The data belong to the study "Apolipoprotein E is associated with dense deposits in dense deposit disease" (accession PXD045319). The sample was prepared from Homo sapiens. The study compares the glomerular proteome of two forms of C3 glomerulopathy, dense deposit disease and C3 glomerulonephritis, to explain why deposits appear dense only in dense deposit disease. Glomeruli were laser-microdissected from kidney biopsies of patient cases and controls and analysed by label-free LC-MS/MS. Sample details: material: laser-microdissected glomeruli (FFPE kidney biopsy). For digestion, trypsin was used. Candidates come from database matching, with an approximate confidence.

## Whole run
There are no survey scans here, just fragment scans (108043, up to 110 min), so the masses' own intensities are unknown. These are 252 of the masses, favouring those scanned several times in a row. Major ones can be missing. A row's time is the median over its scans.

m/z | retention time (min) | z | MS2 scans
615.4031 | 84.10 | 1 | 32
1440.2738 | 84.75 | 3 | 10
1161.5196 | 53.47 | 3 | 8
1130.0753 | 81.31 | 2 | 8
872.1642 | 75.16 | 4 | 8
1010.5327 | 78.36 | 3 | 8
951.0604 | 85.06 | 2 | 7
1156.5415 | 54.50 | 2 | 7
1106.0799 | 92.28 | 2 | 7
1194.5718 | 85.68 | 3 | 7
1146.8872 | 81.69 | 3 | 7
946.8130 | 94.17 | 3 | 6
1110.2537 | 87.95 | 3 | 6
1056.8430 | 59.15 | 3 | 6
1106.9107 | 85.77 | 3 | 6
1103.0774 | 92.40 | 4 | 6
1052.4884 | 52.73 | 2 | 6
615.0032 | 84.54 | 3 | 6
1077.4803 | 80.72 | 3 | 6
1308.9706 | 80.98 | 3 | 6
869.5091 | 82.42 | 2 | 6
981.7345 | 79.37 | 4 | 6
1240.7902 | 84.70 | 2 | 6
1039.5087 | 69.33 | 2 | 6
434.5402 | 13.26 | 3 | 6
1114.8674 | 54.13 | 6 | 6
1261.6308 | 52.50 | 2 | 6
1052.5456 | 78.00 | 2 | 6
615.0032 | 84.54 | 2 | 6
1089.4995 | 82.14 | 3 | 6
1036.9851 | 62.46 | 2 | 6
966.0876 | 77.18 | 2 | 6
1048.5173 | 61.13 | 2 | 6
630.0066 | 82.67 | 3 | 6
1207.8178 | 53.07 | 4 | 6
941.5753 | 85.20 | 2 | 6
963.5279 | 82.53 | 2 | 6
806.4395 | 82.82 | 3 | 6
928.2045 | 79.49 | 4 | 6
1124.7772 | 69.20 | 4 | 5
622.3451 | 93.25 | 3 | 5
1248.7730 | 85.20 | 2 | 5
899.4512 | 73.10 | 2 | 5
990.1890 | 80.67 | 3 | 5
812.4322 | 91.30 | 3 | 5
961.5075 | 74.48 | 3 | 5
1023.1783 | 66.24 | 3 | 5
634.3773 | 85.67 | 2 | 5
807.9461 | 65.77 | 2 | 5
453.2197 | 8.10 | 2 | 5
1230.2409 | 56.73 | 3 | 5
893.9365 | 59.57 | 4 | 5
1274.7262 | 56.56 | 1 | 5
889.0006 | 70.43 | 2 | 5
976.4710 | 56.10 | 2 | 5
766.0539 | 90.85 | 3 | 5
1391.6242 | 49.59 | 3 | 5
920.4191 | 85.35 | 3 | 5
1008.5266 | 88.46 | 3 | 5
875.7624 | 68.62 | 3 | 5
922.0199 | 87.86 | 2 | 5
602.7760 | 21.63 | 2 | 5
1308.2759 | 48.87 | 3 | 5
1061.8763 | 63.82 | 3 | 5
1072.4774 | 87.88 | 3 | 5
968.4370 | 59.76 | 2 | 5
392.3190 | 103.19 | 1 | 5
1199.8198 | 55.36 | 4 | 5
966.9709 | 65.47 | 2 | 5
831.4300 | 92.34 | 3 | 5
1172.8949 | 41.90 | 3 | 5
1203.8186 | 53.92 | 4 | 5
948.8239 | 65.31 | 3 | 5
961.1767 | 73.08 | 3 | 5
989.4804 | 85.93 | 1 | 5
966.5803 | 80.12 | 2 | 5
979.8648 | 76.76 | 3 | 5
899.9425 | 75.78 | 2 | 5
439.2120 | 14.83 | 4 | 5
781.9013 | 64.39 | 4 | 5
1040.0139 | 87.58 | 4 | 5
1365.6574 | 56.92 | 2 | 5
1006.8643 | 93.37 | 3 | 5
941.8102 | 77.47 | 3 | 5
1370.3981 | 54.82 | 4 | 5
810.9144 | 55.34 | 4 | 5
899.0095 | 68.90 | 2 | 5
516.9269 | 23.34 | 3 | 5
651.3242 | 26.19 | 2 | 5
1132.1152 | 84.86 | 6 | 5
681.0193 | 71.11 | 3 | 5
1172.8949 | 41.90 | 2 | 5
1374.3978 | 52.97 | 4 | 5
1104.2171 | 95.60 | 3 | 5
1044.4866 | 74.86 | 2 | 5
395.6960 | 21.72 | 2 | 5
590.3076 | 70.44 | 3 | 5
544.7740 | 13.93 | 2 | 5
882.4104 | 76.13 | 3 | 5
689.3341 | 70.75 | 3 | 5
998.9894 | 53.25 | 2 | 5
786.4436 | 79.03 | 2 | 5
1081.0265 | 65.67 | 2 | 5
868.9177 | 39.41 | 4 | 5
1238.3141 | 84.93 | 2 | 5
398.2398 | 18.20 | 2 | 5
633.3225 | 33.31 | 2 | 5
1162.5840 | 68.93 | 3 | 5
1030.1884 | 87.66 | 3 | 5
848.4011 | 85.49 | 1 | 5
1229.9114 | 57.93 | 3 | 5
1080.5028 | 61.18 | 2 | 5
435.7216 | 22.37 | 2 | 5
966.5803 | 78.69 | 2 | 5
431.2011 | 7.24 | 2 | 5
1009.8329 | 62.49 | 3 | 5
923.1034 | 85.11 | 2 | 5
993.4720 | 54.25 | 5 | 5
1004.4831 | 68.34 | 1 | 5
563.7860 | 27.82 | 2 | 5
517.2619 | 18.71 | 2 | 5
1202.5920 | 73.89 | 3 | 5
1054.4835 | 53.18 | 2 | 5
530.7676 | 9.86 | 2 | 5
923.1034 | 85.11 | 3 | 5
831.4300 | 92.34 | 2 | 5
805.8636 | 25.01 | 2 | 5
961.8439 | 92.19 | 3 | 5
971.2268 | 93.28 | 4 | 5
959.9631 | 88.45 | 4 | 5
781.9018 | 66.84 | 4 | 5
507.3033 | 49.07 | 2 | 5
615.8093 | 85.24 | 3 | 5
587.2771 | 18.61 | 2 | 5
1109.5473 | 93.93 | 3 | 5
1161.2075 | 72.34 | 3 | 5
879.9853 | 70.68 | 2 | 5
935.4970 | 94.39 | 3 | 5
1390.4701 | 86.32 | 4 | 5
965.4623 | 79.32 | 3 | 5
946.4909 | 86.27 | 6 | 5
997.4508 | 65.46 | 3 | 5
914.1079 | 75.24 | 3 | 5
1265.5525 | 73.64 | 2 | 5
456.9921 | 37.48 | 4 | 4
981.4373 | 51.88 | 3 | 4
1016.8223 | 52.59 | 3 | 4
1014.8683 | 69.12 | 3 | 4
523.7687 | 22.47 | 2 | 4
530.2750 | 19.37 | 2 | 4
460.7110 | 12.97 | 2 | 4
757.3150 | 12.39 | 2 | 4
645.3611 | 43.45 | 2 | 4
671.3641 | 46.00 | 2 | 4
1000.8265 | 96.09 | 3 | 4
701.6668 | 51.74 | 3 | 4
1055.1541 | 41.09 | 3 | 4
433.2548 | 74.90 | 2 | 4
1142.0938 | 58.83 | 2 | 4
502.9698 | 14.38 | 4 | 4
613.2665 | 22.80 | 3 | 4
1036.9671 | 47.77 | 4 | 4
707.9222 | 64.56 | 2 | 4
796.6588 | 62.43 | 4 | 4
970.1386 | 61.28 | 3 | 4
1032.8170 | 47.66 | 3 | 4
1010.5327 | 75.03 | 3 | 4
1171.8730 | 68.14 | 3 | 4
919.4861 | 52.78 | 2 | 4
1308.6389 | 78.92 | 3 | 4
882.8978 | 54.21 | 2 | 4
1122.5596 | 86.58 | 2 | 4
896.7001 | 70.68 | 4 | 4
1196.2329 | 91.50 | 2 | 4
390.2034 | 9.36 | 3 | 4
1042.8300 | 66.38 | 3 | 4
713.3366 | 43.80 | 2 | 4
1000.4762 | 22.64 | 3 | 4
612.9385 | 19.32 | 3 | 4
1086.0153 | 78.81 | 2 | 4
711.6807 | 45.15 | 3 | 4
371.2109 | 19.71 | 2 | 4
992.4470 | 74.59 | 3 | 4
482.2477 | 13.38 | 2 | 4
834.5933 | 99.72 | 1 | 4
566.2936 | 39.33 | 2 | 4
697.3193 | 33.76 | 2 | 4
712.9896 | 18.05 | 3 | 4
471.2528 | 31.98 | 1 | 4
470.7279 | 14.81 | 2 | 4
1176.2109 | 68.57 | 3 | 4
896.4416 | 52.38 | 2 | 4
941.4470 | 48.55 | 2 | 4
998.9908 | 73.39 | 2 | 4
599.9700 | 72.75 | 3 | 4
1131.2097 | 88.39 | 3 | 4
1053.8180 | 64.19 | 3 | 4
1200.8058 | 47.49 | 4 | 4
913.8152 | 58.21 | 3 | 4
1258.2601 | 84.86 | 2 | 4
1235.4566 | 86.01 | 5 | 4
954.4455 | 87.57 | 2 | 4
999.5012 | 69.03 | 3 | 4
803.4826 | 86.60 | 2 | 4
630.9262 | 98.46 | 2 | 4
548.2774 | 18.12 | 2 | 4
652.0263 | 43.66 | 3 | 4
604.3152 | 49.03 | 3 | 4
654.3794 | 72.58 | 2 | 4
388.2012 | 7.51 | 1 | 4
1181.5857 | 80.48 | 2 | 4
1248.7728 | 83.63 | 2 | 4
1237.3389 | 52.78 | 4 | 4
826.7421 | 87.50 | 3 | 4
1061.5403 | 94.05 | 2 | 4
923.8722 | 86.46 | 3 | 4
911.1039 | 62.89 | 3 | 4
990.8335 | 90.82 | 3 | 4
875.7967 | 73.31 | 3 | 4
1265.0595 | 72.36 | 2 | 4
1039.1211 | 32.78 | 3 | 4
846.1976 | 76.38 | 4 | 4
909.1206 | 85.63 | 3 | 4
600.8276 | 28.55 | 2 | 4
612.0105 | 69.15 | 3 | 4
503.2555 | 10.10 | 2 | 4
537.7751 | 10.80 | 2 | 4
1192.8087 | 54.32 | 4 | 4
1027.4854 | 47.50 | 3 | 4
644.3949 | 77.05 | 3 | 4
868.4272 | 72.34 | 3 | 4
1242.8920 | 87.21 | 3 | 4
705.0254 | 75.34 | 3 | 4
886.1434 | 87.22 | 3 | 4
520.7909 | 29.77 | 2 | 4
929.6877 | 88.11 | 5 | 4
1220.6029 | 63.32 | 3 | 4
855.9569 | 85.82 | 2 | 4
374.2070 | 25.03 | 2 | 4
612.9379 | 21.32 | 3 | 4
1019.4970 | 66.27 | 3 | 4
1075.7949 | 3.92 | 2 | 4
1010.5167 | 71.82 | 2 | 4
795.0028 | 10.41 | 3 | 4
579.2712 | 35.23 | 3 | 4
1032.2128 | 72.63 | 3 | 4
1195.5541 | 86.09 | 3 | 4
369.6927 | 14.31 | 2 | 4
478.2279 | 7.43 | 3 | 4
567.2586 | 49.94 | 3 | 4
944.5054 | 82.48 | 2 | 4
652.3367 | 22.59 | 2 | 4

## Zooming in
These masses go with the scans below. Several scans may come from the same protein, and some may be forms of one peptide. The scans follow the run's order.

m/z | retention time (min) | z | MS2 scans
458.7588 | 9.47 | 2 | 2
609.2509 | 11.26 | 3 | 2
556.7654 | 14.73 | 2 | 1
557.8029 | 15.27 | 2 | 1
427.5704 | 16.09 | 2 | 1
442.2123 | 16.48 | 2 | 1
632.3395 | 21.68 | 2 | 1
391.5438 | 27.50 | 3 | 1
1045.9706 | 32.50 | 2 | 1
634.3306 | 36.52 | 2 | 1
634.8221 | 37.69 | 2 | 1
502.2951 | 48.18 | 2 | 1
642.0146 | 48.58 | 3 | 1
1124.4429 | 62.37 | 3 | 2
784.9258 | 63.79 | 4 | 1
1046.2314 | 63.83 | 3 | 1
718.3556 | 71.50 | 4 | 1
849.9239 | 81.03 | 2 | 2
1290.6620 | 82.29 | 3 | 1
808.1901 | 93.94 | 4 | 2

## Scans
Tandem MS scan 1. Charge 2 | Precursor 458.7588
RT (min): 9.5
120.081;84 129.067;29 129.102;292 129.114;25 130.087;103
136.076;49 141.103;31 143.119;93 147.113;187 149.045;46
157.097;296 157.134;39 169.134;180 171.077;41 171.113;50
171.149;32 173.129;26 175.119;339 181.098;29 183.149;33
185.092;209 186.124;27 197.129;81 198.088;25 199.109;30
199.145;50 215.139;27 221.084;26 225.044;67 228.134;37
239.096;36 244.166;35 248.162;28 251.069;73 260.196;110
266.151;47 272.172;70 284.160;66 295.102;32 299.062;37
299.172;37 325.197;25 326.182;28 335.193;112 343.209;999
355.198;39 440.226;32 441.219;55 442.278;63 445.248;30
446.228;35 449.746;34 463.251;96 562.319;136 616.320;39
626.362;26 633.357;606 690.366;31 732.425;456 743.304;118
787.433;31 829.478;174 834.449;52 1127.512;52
Matched peaks: y(1)-H2O 129.102 | y(1)-NH3 130.087 | int(VA-CO) 143.119 | y(1) 147.113 | a(2) 157.097 | int(PV-CO) 169.134 | int(VA) 171.113 | b(2) 185.092 | int(PV) 197.129 | int(VQ) 228.134 | y(2) 248.162 | b(3)-H2O 266.151 | b(3) 284.160 | int(AVQ) 299.172 | y(3) 335.193 | b(4) 355.198 | y(4)-NH3 446.228 | y(4) 463.251 | y(5) 562.319 | y(6) 633.357 | y(7) 732.425 | y(8) 829.478
Candidate: SPVAVQSTK
Confidence in the match: 99%

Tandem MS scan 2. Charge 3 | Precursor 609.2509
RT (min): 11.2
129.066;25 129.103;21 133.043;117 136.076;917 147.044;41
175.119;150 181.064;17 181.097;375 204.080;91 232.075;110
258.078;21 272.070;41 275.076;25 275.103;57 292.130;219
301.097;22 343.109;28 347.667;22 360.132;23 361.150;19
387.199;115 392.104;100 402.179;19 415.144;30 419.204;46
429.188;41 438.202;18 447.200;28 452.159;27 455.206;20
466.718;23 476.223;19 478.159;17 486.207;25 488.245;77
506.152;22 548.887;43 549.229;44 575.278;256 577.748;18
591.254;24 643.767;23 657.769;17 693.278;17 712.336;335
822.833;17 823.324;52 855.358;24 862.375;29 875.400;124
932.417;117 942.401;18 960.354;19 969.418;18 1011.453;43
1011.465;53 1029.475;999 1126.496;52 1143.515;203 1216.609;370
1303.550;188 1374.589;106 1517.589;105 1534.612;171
Matched peaks: C(cam) immonium 133.043 | Y immonium 136.076 | y(1) 175.119 | int(C(+57.02)A-CO) 204.080 | int(C(+57.02)A) 232.075 | b(2)-NH3 275.103 | b(2) 292.130 | y(6)-H2O^2 347.667 | int(QC(+57.02)A) 360.132 | y(3) 387.199 | int(C(+57.02)AC(+57.02)) 392.104 | y(7)^2 438.202 | b(3) 452.159 | int(PGYH) 455.206 | y(8)^2 466.718 | y(4) 488.245 | int(C(+57.02)AC(+57.02)N) 506.152 | y(5) 575.278 | y(11)-NH3^2 643.767 | y(6) 712.336 | y(14)-H2O^2 822.833 | y(14)-NH3^2 823.324 | y(7) 875.400 | y(8) 932.417 | y(9)-H2O 1011.465 | y(9) 1029.475 | y(10)-NH3 1126.496 | y(10) 1143.515 | y(11) 1303.550 | y(12) 1374.589 | y(13)-NH3 1517.589 | y(13) 1534.612
Candidate: YQC(+57.02)AC(+57.02)NPGYHSTPDR
Confidence in the match: 99%

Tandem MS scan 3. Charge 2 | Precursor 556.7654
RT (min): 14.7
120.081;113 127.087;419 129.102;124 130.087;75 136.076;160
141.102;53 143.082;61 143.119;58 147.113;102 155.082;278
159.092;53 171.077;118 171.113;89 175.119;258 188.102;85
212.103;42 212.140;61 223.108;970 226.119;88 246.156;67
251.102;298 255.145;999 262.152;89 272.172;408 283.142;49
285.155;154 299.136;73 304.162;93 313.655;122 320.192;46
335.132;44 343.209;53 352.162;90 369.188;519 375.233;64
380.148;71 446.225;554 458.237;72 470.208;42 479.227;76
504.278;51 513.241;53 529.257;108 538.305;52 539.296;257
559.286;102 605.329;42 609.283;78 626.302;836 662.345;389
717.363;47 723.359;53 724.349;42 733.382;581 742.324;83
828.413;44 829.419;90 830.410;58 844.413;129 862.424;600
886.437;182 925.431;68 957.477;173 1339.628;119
Matched peaks: Y immonium 136.076 | y(1) 175.119 | a(2) 223.108 | b(2) 251.102 | y(2) 262.152 | y(3) 375.233 | b(3) 380.148 | y(4) 504.278 | y(9)^2 513.241 | y(5) 605.329 | y(6) 662.345 | y(7) 733.382 | y(8)-H2O 844.413 | y(8) 862.424
Candidate: SYEAGTEISR
Confidence in the match: 99%

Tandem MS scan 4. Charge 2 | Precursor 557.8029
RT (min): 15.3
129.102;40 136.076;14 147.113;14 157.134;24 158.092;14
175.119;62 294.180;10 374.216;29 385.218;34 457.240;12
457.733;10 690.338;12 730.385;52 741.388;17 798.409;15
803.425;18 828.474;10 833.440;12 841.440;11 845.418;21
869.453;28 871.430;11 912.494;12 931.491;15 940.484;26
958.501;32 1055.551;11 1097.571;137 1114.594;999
Matched peaks: y(1)-NH3 158.092 | y(1) 175.119 | y(4) 374.216 | b(3) 385.218 | y(7) 730.385 | b(6) 741.388 | b(7) 798.409 | y(8) 845.418 | b(8) 869.453 | a(9) 912.494 | b(9) 940.484 | y(9) 958.501 | precursor 1114.594
Candidate: RLDINEGAAR
Confidence in the match: 99%

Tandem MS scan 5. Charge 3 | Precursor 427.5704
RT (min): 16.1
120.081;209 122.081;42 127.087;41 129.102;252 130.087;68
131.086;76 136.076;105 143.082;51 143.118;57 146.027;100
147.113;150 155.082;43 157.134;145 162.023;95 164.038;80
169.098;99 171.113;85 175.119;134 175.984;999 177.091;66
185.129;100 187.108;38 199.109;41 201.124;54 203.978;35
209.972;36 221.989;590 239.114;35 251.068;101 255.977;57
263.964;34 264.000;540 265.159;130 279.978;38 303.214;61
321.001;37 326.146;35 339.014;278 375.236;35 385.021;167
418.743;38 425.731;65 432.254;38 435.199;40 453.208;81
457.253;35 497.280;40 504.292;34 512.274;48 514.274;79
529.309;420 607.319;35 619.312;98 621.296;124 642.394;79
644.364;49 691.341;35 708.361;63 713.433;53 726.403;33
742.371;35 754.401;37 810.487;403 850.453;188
Matched peaks: y(1) 175.119 | y(4)^2 265.159 | y(2) 303.214 | y(3) 432.254 | b(5)-H2O 453.208 | y(4) 529.309 | b(7)-H2O 621.296 | y(5) 642.394 | y(6) 713.433 | y(7) 810.487
Candidate: QGSPTPALPEKR
Confidence in the match: 99%

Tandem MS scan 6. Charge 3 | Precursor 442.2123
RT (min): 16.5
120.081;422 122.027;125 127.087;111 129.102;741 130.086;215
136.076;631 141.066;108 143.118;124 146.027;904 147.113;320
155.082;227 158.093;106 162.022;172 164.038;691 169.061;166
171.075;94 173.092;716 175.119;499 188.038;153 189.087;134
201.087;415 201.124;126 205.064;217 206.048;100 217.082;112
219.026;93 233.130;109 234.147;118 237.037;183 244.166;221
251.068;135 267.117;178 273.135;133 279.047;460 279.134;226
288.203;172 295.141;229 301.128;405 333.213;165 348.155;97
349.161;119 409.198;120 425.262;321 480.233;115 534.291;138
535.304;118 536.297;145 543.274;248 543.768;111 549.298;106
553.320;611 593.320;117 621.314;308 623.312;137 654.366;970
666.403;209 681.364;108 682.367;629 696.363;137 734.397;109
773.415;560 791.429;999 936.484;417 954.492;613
Matched peaks: Y immonium 136.076 | a(2) 141.066 | y(1)-NH3 158.093 | b(2) 169.061 | y(1) 175.119 | y(2) 288.203 | y(3) 425.262 | y(4)-NH3 536.297 | y(8)^2 543.274 | y(4) 553.320 | y(5) 654.366 | y(6)-H2O 773.415 | y(6) 791.429 | y(7)-H2O 936.484 | y(7) 954.492
Candidate: (-17.03)-QGAMYHTQHLR
Confidence in the match: 99%

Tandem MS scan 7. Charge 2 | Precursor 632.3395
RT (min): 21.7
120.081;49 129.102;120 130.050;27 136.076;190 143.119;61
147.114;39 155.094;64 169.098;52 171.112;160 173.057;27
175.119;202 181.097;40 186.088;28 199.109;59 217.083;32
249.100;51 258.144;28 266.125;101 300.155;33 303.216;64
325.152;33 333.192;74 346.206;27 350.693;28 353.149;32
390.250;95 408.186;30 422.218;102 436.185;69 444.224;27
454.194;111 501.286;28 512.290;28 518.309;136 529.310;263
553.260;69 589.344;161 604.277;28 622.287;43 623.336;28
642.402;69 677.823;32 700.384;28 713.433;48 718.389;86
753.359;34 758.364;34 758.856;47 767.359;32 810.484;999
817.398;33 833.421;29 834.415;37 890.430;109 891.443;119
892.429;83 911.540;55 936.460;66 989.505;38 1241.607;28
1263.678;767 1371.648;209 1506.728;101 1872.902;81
Against scan 5, this peptide measures about 17.02 Da lighter. Shared peaks include scan 5's y(1), y(2), y(4), y(5), y(6) and y(7).
Matched peaks: y(1) 175.119 | y(2) 303.216 | a(4) 325.152 | b(4) 353.149 | b(5)-H2O 436.185 | b(5) 454.194 | y(4)-NH3 512.290 | y(4) 529.310 | b(7)-H2O 604.277 | b(7) 622.287 | precursor-H2O^2 623.336 | y(5) 642.402 | y(6) 713.433 | y(7) 810.484 | y(8) 911.540 | precursor 1263.678
Candidate: (-17.03)-QGSPTPALPEKR
Confidence in the match: 99%

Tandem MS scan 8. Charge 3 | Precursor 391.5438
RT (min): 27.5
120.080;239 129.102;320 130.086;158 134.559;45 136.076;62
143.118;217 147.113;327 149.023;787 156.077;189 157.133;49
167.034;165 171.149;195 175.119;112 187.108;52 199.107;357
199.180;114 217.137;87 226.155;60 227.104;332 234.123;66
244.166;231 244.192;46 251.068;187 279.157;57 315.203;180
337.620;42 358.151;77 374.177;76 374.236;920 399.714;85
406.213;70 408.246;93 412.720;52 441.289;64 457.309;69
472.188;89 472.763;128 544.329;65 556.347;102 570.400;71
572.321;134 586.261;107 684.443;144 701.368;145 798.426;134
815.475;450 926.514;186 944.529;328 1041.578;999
Matched peaks: y(1)-H2O 129.102 | y(1)-NH3 130.086 | y(1) 147.113 | y(2)-H2O 226.155 | y(2) 244.166 | y(3) 315.203 | y(7)^2 408.246 | y(4) 457.309 | int(PEMN) 472.188 | y(8)^2 472.763 | y(5) 570.400 | y(6) 684.443 | y(7) 815.475 | y(8)-H2O 926.514 | y(8) 944.529 | y(9) 1041.578
Candidate: MPEMNIK(+14.02)APK
Confidence in the match: 90%

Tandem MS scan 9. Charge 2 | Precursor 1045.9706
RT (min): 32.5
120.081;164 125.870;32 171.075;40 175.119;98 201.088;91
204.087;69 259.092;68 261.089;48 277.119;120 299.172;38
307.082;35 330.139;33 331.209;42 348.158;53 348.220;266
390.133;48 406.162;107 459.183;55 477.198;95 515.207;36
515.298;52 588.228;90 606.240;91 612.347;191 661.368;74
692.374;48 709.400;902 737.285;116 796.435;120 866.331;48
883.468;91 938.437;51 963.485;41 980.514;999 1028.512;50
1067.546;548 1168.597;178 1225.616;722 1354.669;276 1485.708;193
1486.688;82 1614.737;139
Matched peaks: F immonium 120.081 | y(1) 175.119 | b(2) 201.088 | int(EE) 259.092 | int(EM) 261.089 | int(FE) 277.119 | b(3)-H2O 330.139 | y(3) 331.209 | b(3) 348.158 | int(EEM) 390.133 | int(FEE) 406.162 | b(4)-H2O 459.183 | b(4) 477.198 | y(5) 515.298 | b(5)-H2O 588.228 | b(5) 606.240 | y(6) 612.347 | y(7)-NH3 692.374 | y(7) 709.400 | b(6) 737.285 | y(8) 796.435 | b(7) 866.331 | y(9) 883.468 | y(10)-NH3 963.485 | y(10) 980.514 | y(11) 1067.546 | y(12) 1168.597 | y(13) 1225.616 | y(14) 1354.669 | y(15) 1485.708 | y(16) 1614.737
Candidate: EAFEEMEGTSPSSPPPSGVR
Confidence in the match: 99%

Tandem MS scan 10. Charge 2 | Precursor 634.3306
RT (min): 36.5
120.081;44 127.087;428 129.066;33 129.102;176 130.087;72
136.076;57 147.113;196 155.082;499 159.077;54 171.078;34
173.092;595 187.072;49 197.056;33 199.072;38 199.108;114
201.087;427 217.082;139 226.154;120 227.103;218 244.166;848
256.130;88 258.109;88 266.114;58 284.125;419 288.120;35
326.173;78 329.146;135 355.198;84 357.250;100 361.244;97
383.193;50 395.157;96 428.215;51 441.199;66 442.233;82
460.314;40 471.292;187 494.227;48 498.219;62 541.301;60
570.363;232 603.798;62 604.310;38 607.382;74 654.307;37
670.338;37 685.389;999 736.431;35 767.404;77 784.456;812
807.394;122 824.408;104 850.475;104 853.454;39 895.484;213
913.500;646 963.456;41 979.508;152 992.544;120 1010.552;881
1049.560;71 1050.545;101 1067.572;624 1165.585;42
Matched peaks: int(GP-CO) 127.087 | y(1)-H2O 129.102 | y(1)-NH3 130.087 | y(1) 147.113 | int(GP) 155.082 | int(EG-CO) 159.077 | a(2) 173.092 | int(EG) 187.072 | int(PE-CO) 199.108 | b(2) 201.087 | y(2)-H2O 226.154 | int(PE) 227.103 | y(2) 244.166 | b(3) 258.109 | int(EGP-H2O) 266.114 | int(EGP) 284.125 | int(PEV) 326.173 | int(DVN) 329.146 | y(3) 357.250 | int(GPEV) 383.193 | int(VDVN) 428.215 | int(PEVD) 441.199 | int(DVNL) 442.233 | y(4) 471.292 | y(5) 570.363 | int(PEVDVN) 654.307 | y(6) 685.389 | y(7) 784.456 | y(8)-H2O 895.484 | y(8) 913.500 | y(9)-H2O 992.544 | y(9) 1010.552 | y(10)-H2O 1049.560 | y(10)-NH3 1050.545 | y(10) 1067.572
Candidate: AEGPEVDVNLPK
Confidence in the match: 99%

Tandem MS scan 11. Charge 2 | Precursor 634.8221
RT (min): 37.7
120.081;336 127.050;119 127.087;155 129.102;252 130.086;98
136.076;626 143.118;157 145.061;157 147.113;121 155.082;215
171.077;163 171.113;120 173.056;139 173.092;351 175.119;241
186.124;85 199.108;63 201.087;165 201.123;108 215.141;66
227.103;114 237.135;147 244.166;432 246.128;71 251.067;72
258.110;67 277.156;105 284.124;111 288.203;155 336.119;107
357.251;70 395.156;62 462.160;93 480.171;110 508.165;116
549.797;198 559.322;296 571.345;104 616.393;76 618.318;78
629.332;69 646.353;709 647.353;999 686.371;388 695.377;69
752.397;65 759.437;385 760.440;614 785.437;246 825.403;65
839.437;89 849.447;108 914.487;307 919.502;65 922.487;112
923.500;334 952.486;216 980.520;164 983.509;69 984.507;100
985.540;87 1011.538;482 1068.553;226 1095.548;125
Against scan 10, this peptide measures about 0.98 Da heavier. Shared peaks include that scan's b(2), b(3), y(1), y(2) and y(3). Moved by the same mass: that scan's y(5) to 571.345, y(6) to 686.371, y(7) to 785.437, y(8) to 914.487, y(9) to 1011.538.
Matched peaks: y(1)-H2O 129.102 | y(1)-NH3 130.086 | y(1) 147.113 | a(2) 173.092 | b(2) 201.087 | y(2) 244.166 | b(3) 258.110 | int(EGP) 284.124 | y(3) 357.251 | y(5) 571.345 | y(6) 686.371 | y(7) 785.437 | y(8) 914.487 | y(9) 1011.538 | y(10) 1068.553
Candidate: AEGPEVDVN(+0.98)LPK
Confidence in the match: 95%

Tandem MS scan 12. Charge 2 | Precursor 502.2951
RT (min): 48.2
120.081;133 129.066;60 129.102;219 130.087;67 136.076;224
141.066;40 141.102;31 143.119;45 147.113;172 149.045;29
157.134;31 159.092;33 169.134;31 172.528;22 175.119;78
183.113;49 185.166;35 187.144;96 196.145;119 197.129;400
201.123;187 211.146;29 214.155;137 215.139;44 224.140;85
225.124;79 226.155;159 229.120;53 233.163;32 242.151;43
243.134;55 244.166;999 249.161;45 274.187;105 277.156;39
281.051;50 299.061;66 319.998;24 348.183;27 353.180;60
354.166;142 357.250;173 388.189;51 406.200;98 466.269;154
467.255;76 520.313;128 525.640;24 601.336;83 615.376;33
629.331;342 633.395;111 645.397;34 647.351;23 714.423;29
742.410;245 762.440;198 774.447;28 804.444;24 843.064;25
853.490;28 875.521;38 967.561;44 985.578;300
Matched peaks: y(1)-H2O 129.102 | y(1)-NH3 130.087 | Y immonium 136.076 | y(1) 147.113 | int(LP) 211.146 | a(2) 214.155 | int(LE-CO) 215.139 | b(2)-H2O 224.140 | b(2)-NH3 225.124 | y(2)-H2O 226.155 | b(2) 242.151 | int(LE) 243.134 | y(2) 244.166 | int(LY-CO) 249.161 | int(LY) 277.156 | b(3)-H2O 353.180 | b(3)-NH3 354.166 | y(3) 357.250 | int(ELY-H2O) 388.189 | int(ELY) 406.200 | b(4)-H2O 466.269 | b(4)-NH3 467.255 | y(4) 520.313 | b(5)-H2O 629.331 | y(5) 633.395 | b(6)-H2O 742.410 | y(6) 762.440 | y(7) 875.521
Candidate: QLELYLPK
Confidence in the match: 99%

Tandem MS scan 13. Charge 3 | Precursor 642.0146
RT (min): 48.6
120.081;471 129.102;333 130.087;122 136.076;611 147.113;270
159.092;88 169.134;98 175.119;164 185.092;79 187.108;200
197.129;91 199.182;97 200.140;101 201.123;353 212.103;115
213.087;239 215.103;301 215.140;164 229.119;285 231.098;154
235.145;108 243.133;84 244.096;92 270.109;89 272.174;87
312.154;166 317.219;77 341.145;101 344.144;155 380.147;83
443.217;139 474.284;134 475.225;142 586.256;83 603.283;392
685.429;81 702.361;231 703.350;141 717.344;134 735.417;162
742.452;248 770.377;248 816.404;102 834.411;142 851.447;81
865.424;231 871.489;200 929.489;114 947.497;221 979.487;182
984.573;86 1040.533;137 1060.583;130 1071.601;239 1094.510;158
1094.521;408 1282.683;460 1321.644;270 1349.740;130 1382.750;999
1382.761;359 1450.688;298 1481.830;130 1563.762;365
Matched peaks: y(1)-H2O 129.102 | y(1)-NH3 130.087 | y(1) 147.113 | a(2) 187.108 | b(2) 215.103 | int(VPD) 312.154 | int(GPEG) 341.145 | int(DVE) 344.144 | b(4) 443.217 | y(6) 685.429 | y(7) 742.452 | y(8) 871.489 | y(9) 984.573 | y(10) 1071.601 | y(13) 1382.750 | y(14) 1481.830
Candidate: VDVEVPDVSLEGPEGK(+14.02)LK
Confidence in the match: 70%
Lower-ranked matches: VDVEVPDVSLEGPE(+14.02)GKLK (20%)

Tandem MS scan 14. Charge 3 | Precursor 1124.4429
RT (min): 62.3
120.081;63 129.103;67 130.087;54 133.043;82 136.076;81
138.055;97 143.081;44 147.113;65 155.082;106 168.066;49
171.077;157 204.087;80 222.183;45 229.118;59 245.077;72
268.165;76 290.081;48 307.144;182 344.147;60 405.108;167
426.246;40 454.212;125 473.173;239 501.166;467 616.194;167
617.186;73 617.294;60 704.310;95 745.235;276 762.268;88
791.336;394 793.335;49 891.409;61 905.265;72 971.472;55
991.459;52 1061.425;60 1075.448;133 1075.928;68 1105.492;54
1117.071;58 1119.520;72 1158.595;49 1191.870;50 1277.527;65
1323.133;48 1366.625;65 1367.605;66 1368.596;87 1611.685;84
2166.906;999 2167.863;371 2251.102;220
Matched peaks: F immonium 120.081 | y(1)-H2O 129.103 | y(1)-NH3 130.087 | C(cam) immonium 133.043 | Y immonium 136.076 | y(1) 147.113 | int(IPG) 268.165 | y(2) 307.144 | y(5)-NH3^2 344.147 | int(DEC(+57.02)) 405.108 | y(3) 454.212 | a(4) 473.173 | b(4) 501.166 | b(5) 616.194 | y(5) 704.310 | b(6) 745.235 | y(6) 791.336 | b(7) 905.265 | y(8) 991.459 | y(9) 1105.492
Candidate: C(+39.99)EDIDEC(+57.02)STIPGIC(+57.02)EGGEC(+57.02)TNTVSSYFC(+57.02)K
Confidence in the match: 35%

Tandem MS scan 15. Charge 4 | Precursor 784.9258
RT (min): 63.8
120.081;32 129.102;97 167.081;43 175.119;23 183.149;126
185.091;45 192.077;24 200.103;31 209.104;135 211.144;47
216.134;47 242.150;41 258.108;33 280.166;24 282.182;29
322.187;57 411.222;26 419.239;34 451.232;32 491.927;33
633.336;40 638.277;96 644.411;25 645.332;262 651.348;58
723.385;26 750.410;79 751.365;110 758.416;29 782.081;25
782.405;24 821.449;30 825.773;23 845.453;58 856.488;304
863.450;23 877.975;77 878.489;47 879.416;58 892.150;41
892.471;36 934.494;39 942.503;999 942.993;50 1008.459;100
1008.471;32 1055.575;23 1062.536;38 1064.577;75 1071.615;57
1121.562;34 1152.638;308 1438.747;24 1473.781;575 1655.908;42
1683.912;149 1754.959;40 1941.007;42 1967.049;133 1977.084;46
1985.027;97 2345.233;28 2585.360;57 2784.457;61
Matched peaks: F immonium 120.081 | int(PS-H2O) 167.081 | y(1) 175.119 | int(PL-CO) 183.149 | int(PS) 185.091 | b(2) 209.104 | int(PL) 211.144 | int(PLA) 282.182 | b(3) 322.187 | b(8)^2 411.222 | y(3) 419.239 | b(4) 451.232 | b(14)^3 491.927 | b(6)-H2O 633.336 | y(5) 645.332 | b(6) 651.348 | b(7) 750.410 | y(6) 758.416 | b(8) 821.449 | y(7) 845.453 | b(17)^2 877.975 | y(8) 942.503 | y(9) 1055.575 | b(10) 1064.577 | y(10) 1152.638 | b(14) 1473.781 | a(16) 1655.908 | b(16) 1683.912 | b(17) 1754.959 | b(19)-H2O 1967.049 | b(19) 1985.027
Candidate: AHLESLVASRPSPQPLAETPIPSLPEFPR
Confidence in the match: 99%

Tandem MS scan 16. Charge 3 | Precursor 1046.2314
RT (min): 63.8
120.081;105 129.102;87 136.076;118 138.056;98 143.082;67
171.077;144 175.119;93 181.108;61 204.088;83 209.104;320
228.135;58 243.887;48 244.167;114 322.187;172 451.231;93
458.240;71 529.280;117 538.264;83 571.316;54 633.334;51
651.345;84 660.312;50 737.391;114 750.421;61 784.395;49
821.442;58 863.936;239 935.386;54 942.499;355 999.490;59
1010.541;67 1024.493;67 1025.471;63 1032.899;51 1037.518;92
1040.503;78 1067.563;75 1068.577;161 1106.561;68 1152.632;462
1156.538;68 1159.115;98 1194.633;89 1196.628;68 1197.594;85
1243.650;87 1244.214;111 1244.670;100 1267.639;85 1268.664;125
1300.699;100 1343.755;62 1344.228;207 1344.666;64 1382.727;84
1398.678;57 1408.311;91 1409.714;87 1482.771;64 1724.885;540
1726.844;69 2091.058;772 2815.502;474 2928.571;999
The same neutral mass as scan 15, at another charge and at about the same time. The peaks in common include that scan's b(3), b(4), b(6), b(7), b(8), y(1), y(8) and y(10).
Matched peaks: F immonium 120.081 | y(1) 175.119 | a(2) 181.108 | b(2) 209.104 | b(3) 322.187 | b(4) 451.231 | b(5) 538.264 | b(6)-H2O 633.334 | b(6) 651.345 | b(14)^2 737.391 | b(7) 750.421 | b(8) 821.442 | y(8) 942.499 | y(10) 1152.632 | y(23)^2 1243.650 | y(25)^2 1343.755 | y(12) 1382.727 | y(26) 2815.502 | y(27) 2928.571
Candidate: AHLESLVASRPSPQPLAETPIPSLPEFPR
Confidence in the match: 90%

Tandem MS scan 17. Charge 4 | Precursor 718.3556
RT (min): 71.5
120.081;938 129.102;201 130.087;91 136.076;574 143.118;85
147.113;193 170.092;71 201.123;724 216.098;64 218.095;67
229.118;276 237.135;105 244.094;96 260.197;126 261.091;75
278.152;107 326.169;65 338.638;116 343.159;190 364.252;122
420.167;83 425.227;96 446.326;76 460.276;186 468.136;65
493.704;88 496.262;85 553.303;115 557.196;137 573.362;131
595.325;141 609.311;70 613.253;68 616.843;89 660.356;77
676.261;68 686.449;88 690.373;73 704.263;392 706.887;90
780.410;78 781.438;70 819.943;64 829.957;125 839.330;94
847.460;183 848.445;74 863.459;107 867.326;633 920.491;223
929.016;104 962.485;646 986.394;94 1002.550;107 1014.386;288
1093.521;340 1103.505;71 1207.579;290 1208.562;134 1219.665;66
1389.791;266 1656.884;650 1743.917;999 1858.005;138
Matched peaks: F immonium 120.081 | y(1)-H2O 129.102 | y(1)-NH3 130.087 | Y immonium 136.076 | y(1) 147.113 | int(IS) 201.123 | int(LD) 229.118 | b(2) 237.135 | y(2) 278.152 | int(PLD) 326.169 | y(3) 425.227 | int(C(+57.02)C(+57.02)F) 468.136 | y(4) 496.262 | b(4) 557.196 | y(5) 595.325 | int(PFGHGL) 609.311 | b(5) 704.263 | y(13)^2 706.887 | y(14)^2 780.410 | y(15)-H2O^2 819.943 | a(6) 839.330 | y(16)-H2O^2 863.459 | b(6) 867.326 | y(8) 920.491 | y(17)^2 929.016 | a(7) 986.394 | y(18)^2 1002.550 | b(7) 1014.386 | y(15) 1656.884 | y(16) 1743.917
Candidate: VHC(+57.02)C(+57.02)FYFISPFGHGLKPLDVAFMK
Confidence in the match: 99%

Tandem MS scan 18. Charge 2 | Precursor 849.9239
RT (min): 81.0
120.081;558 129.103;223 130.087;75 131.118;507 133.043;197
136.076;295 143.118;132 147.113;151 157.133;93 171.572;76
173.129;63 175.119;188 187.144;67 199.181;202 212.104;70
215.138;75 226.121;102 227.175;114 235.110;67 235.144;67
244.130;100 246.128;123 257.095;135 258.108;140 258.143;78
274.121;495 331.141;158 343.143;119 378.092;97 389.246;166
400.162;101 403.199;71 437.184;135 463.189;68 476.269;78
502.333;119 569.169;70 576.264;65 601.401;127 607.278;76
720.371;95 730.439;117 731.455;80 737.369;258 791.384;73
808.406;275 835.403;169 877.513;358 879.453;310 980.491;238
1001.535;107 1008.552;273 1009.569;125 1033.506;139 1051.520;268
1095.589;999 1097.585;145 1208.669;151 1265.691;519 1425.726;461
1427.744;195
Matched peaks: F immonium 120.081 | C(cam) immonium 133.043 | y(1) 175.119 | int(LT-CO) 187.144 | int(IL-CO) 199.181 | int(LT) 215.138 | int(IL) 227.175 | a(2) 246.128 | int(GLS) 258.143 | b(2) 274.121 | int(C(+57.02)GL) 331.141 | int(C(+57.02)C(+57.02)G) 378.092 | y(3) 389.246 | y(4) 502.333 | y(5) 601.401 | y(6) 730.439 | y(7) 877.513 | y(8) 1008.552 | y(9) 1095.589 | y(10) 1208.669 | y(11) 1265.691 | y(12) 1425.726
Candidate: LC(+57.02)C(+57.02)GLSMFEVILTR
Confidence in the match: 99%
Apparently also in the isolation window: LC(+57.02)YVALDFEQEMATAASSSSLEK (3+), giving y(1) 147.113 | b(3) 437.184 | y(4) 476.269 | b(6) 720.371 | y(7) 737.369 | y(8) 808.406 | b(7) 835.403 | y(10) 980.491 | y(11) 1051.520

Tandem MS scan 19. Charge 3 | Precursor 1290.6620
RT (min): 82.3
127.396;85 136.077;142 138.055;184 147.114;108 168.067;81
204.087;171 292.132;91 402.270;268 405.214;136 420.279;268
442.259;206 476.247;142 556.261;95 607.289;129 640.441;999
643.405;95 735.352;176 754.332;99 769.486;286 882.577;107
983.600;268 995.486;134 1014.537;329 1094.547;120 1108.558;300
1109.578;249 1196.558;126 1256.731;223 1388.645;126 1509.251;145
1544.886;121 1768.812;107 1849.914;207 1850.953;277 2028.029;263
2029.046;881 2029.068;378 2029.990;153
Matched peaks: Y immonium 136.077 | y(1) 147.114 | int(YQ) 292.132 | b(3) 405.214 | b(4) 476.247 | b(5) 607.289 | y(6) 640.441 | b(6) 735.352 | y(7) 769.486 | y(8) 882.577 | y(9) 983.600 | y(19)^2 1014.537 | b(9) 1094.547 | y(11) 1256.731 | y(19) 2028.029
Candidate: IYQAMQPVYTSGIYNIPGDSQTSVC(+57.02)ITIEPGLLLK
Confidence in the match: 90%

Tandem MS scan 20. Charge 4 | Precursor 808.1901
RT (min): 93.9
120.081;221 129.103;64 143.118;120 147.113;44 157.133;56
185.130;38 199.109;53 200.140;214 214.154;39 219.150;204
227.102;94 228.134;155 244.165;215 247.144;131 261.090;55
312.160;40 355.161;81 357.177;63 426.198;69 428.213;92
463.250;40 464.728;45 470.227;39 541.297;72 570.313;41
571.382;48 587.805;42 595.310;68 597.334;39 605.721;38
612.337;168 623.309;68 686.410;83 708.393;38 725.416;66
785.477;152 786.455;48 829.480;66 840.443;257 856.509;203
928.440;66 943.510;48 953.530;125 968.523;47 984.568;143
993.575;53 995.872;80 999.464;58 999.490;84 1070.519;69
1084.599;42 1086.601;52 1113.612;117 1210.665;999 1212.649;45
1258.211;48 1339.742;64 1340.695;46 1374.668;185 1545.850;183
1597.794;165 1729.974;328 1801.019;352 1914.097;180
Matched peaks: F immonium 120.081 | y(1)-H2O 129.103 | y(1) 147.113 | a(2) 219.150 | b(2) 247.144 | y(4) 463.250 | int(PDKE) 470.227 | b(11)^2 623.309 | y(8) 829.480 | y(15) 1545.850 | y(17) 1729.974 | y(18) 1801.019 | y(19) 1914.097
Candidate: VFPDKEVMLDAALALAAEISSK(+14.02)SPVAVQSTK
Confidence in the match: 30%
Lower-ranked matches: VFPDKEVMLDAALALAAE(+14.02)ISSKSPVAVQSTK (10%)

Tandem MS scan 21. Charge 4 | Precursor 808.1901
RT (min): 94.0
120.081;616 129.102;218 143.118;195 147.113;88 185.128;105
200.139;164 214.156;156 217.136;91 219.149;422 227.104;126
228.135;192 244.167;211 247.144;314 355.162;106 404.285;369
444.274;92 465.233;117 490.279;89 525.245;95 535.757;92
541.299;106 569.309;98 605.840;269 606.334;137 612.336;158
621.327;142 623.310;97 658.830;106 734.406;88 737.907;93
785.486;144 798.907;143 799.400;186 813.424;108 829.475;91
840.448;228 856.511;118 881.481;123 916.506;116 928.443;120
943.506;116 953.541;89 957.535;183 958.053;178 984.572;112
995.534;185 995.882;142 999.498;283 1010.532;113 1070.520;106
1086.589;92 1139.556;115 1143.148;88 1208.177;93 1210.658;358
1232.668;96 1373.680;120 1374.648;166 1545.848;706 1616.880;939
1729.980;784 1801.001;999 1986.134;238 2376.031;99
Matched peaks: F immonium 120.081 | y(1)-H2O 129.102 | y(1) 147.113 | int(AL) 185.128 | int(VQ-CO) 200.139 | a(2) 219.149 | int(VQ) 228.135 | b(2) 247.144 | b(5)-H2O 569.309 | b(11)^2 623.310 | b(12)^2 658.830 | y(14)^2 737.907 | y(8) 829.475 | y(9) 916.506 | y(12) 1232.668 | y(15) 1545.848 | y(16) 1616.880 | y(17) 1729.980 | y(18) 1801.001
Candidate: VFPDKEVMLDAALALAAEISSK(+14.02)SPVAVQSTK
Confidence in the match: 35%

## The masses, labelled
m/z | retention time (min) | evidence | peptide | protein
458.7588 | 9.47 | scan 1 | SPVAVQSTK | ECH1
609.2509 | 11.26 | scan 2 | YQC(+57.02)AC(+57.02)NPGYHSTPDR | FBN1
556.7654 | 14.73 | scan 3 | SYEAGTEISR | BBOX1
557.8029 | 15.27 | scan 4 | RLDINEGAAR | EFHD1
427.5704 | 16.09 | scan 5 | QGSPTPALPEKR | TNS1
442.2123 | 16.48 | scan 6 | (-17.03)-QGAMYHTQHLR | TNS1
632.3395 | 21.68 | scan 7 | (-17.03)-QGSPTPALPEKR | TNS1
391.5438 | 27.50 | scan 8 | MPEMNIK(+14.02)APK | AHNAK
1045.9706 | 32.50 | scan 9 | EAFEEMEGTSPSSPPPSGVR | TNS1
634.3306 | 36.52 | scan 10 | AEGPEVDVNLPK | AHNAK
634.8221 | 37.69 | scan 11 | AEGPEVDVN(+0.98)LPK | AHNAK
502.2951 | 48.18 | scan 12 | QLELYLPK | SERPINA5
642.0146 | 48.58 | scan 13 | VDVEVPDVSLEGPEGK(+14.02)LK (site uncertain) | AHNAK
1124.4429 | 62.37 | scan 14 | C(+39.99)EDIDEC(+57.02)STIPGIC(+57.02)EGGEC(+57.02)TNTVSSYFC(+57.02)K (only a guess) | FBN1, if the peptide is right
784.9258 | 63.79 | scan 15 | AHLESLVASRPSPQPLAETPIPSLPEFPR | TNS1
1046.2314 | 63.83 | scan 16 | AHLESLVASRPSPQPLAETPIPSLPEFPR | TNS1
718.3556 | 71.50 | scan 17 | VHC(+57.02)C(+57.02)FYFISPFGHGLKPLDVAFMK | SEPTIN2
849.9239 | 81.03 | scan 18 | LC(+57.02)C(+57.02)GLSMFEVILTR | CYFIP1 (or a close relative)
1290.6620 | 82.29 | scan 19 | IYQAMQPVYTSGIYNIPGDSQTSVC(+57.02)ITIEPGLLLK | TNS1
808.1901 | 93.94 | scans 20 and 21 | VFPDKEVMLDAALALAAEISSK(+14.02)SPVAVQSTK (only a guess) | ECH1, if the peptide is right

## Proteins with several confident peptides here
- Scans 5, 6, 7, 9, 15, 16 and 19: 5 peptides of Tensin-1 (TNS1, Q9HBL0). These scans cover residues 334-368, 579-589, 795-823, 1076-1095 and 1483-1494 of its 1839 residues.
- Scans 8, 10, 11 and 13: 3 peptides of Neuroblast differentiation-associated protein AHNAK (AHNAK, Q09666). These scans cover residues 764-775, 936-945 and 1290-1307 of its 5890 residues.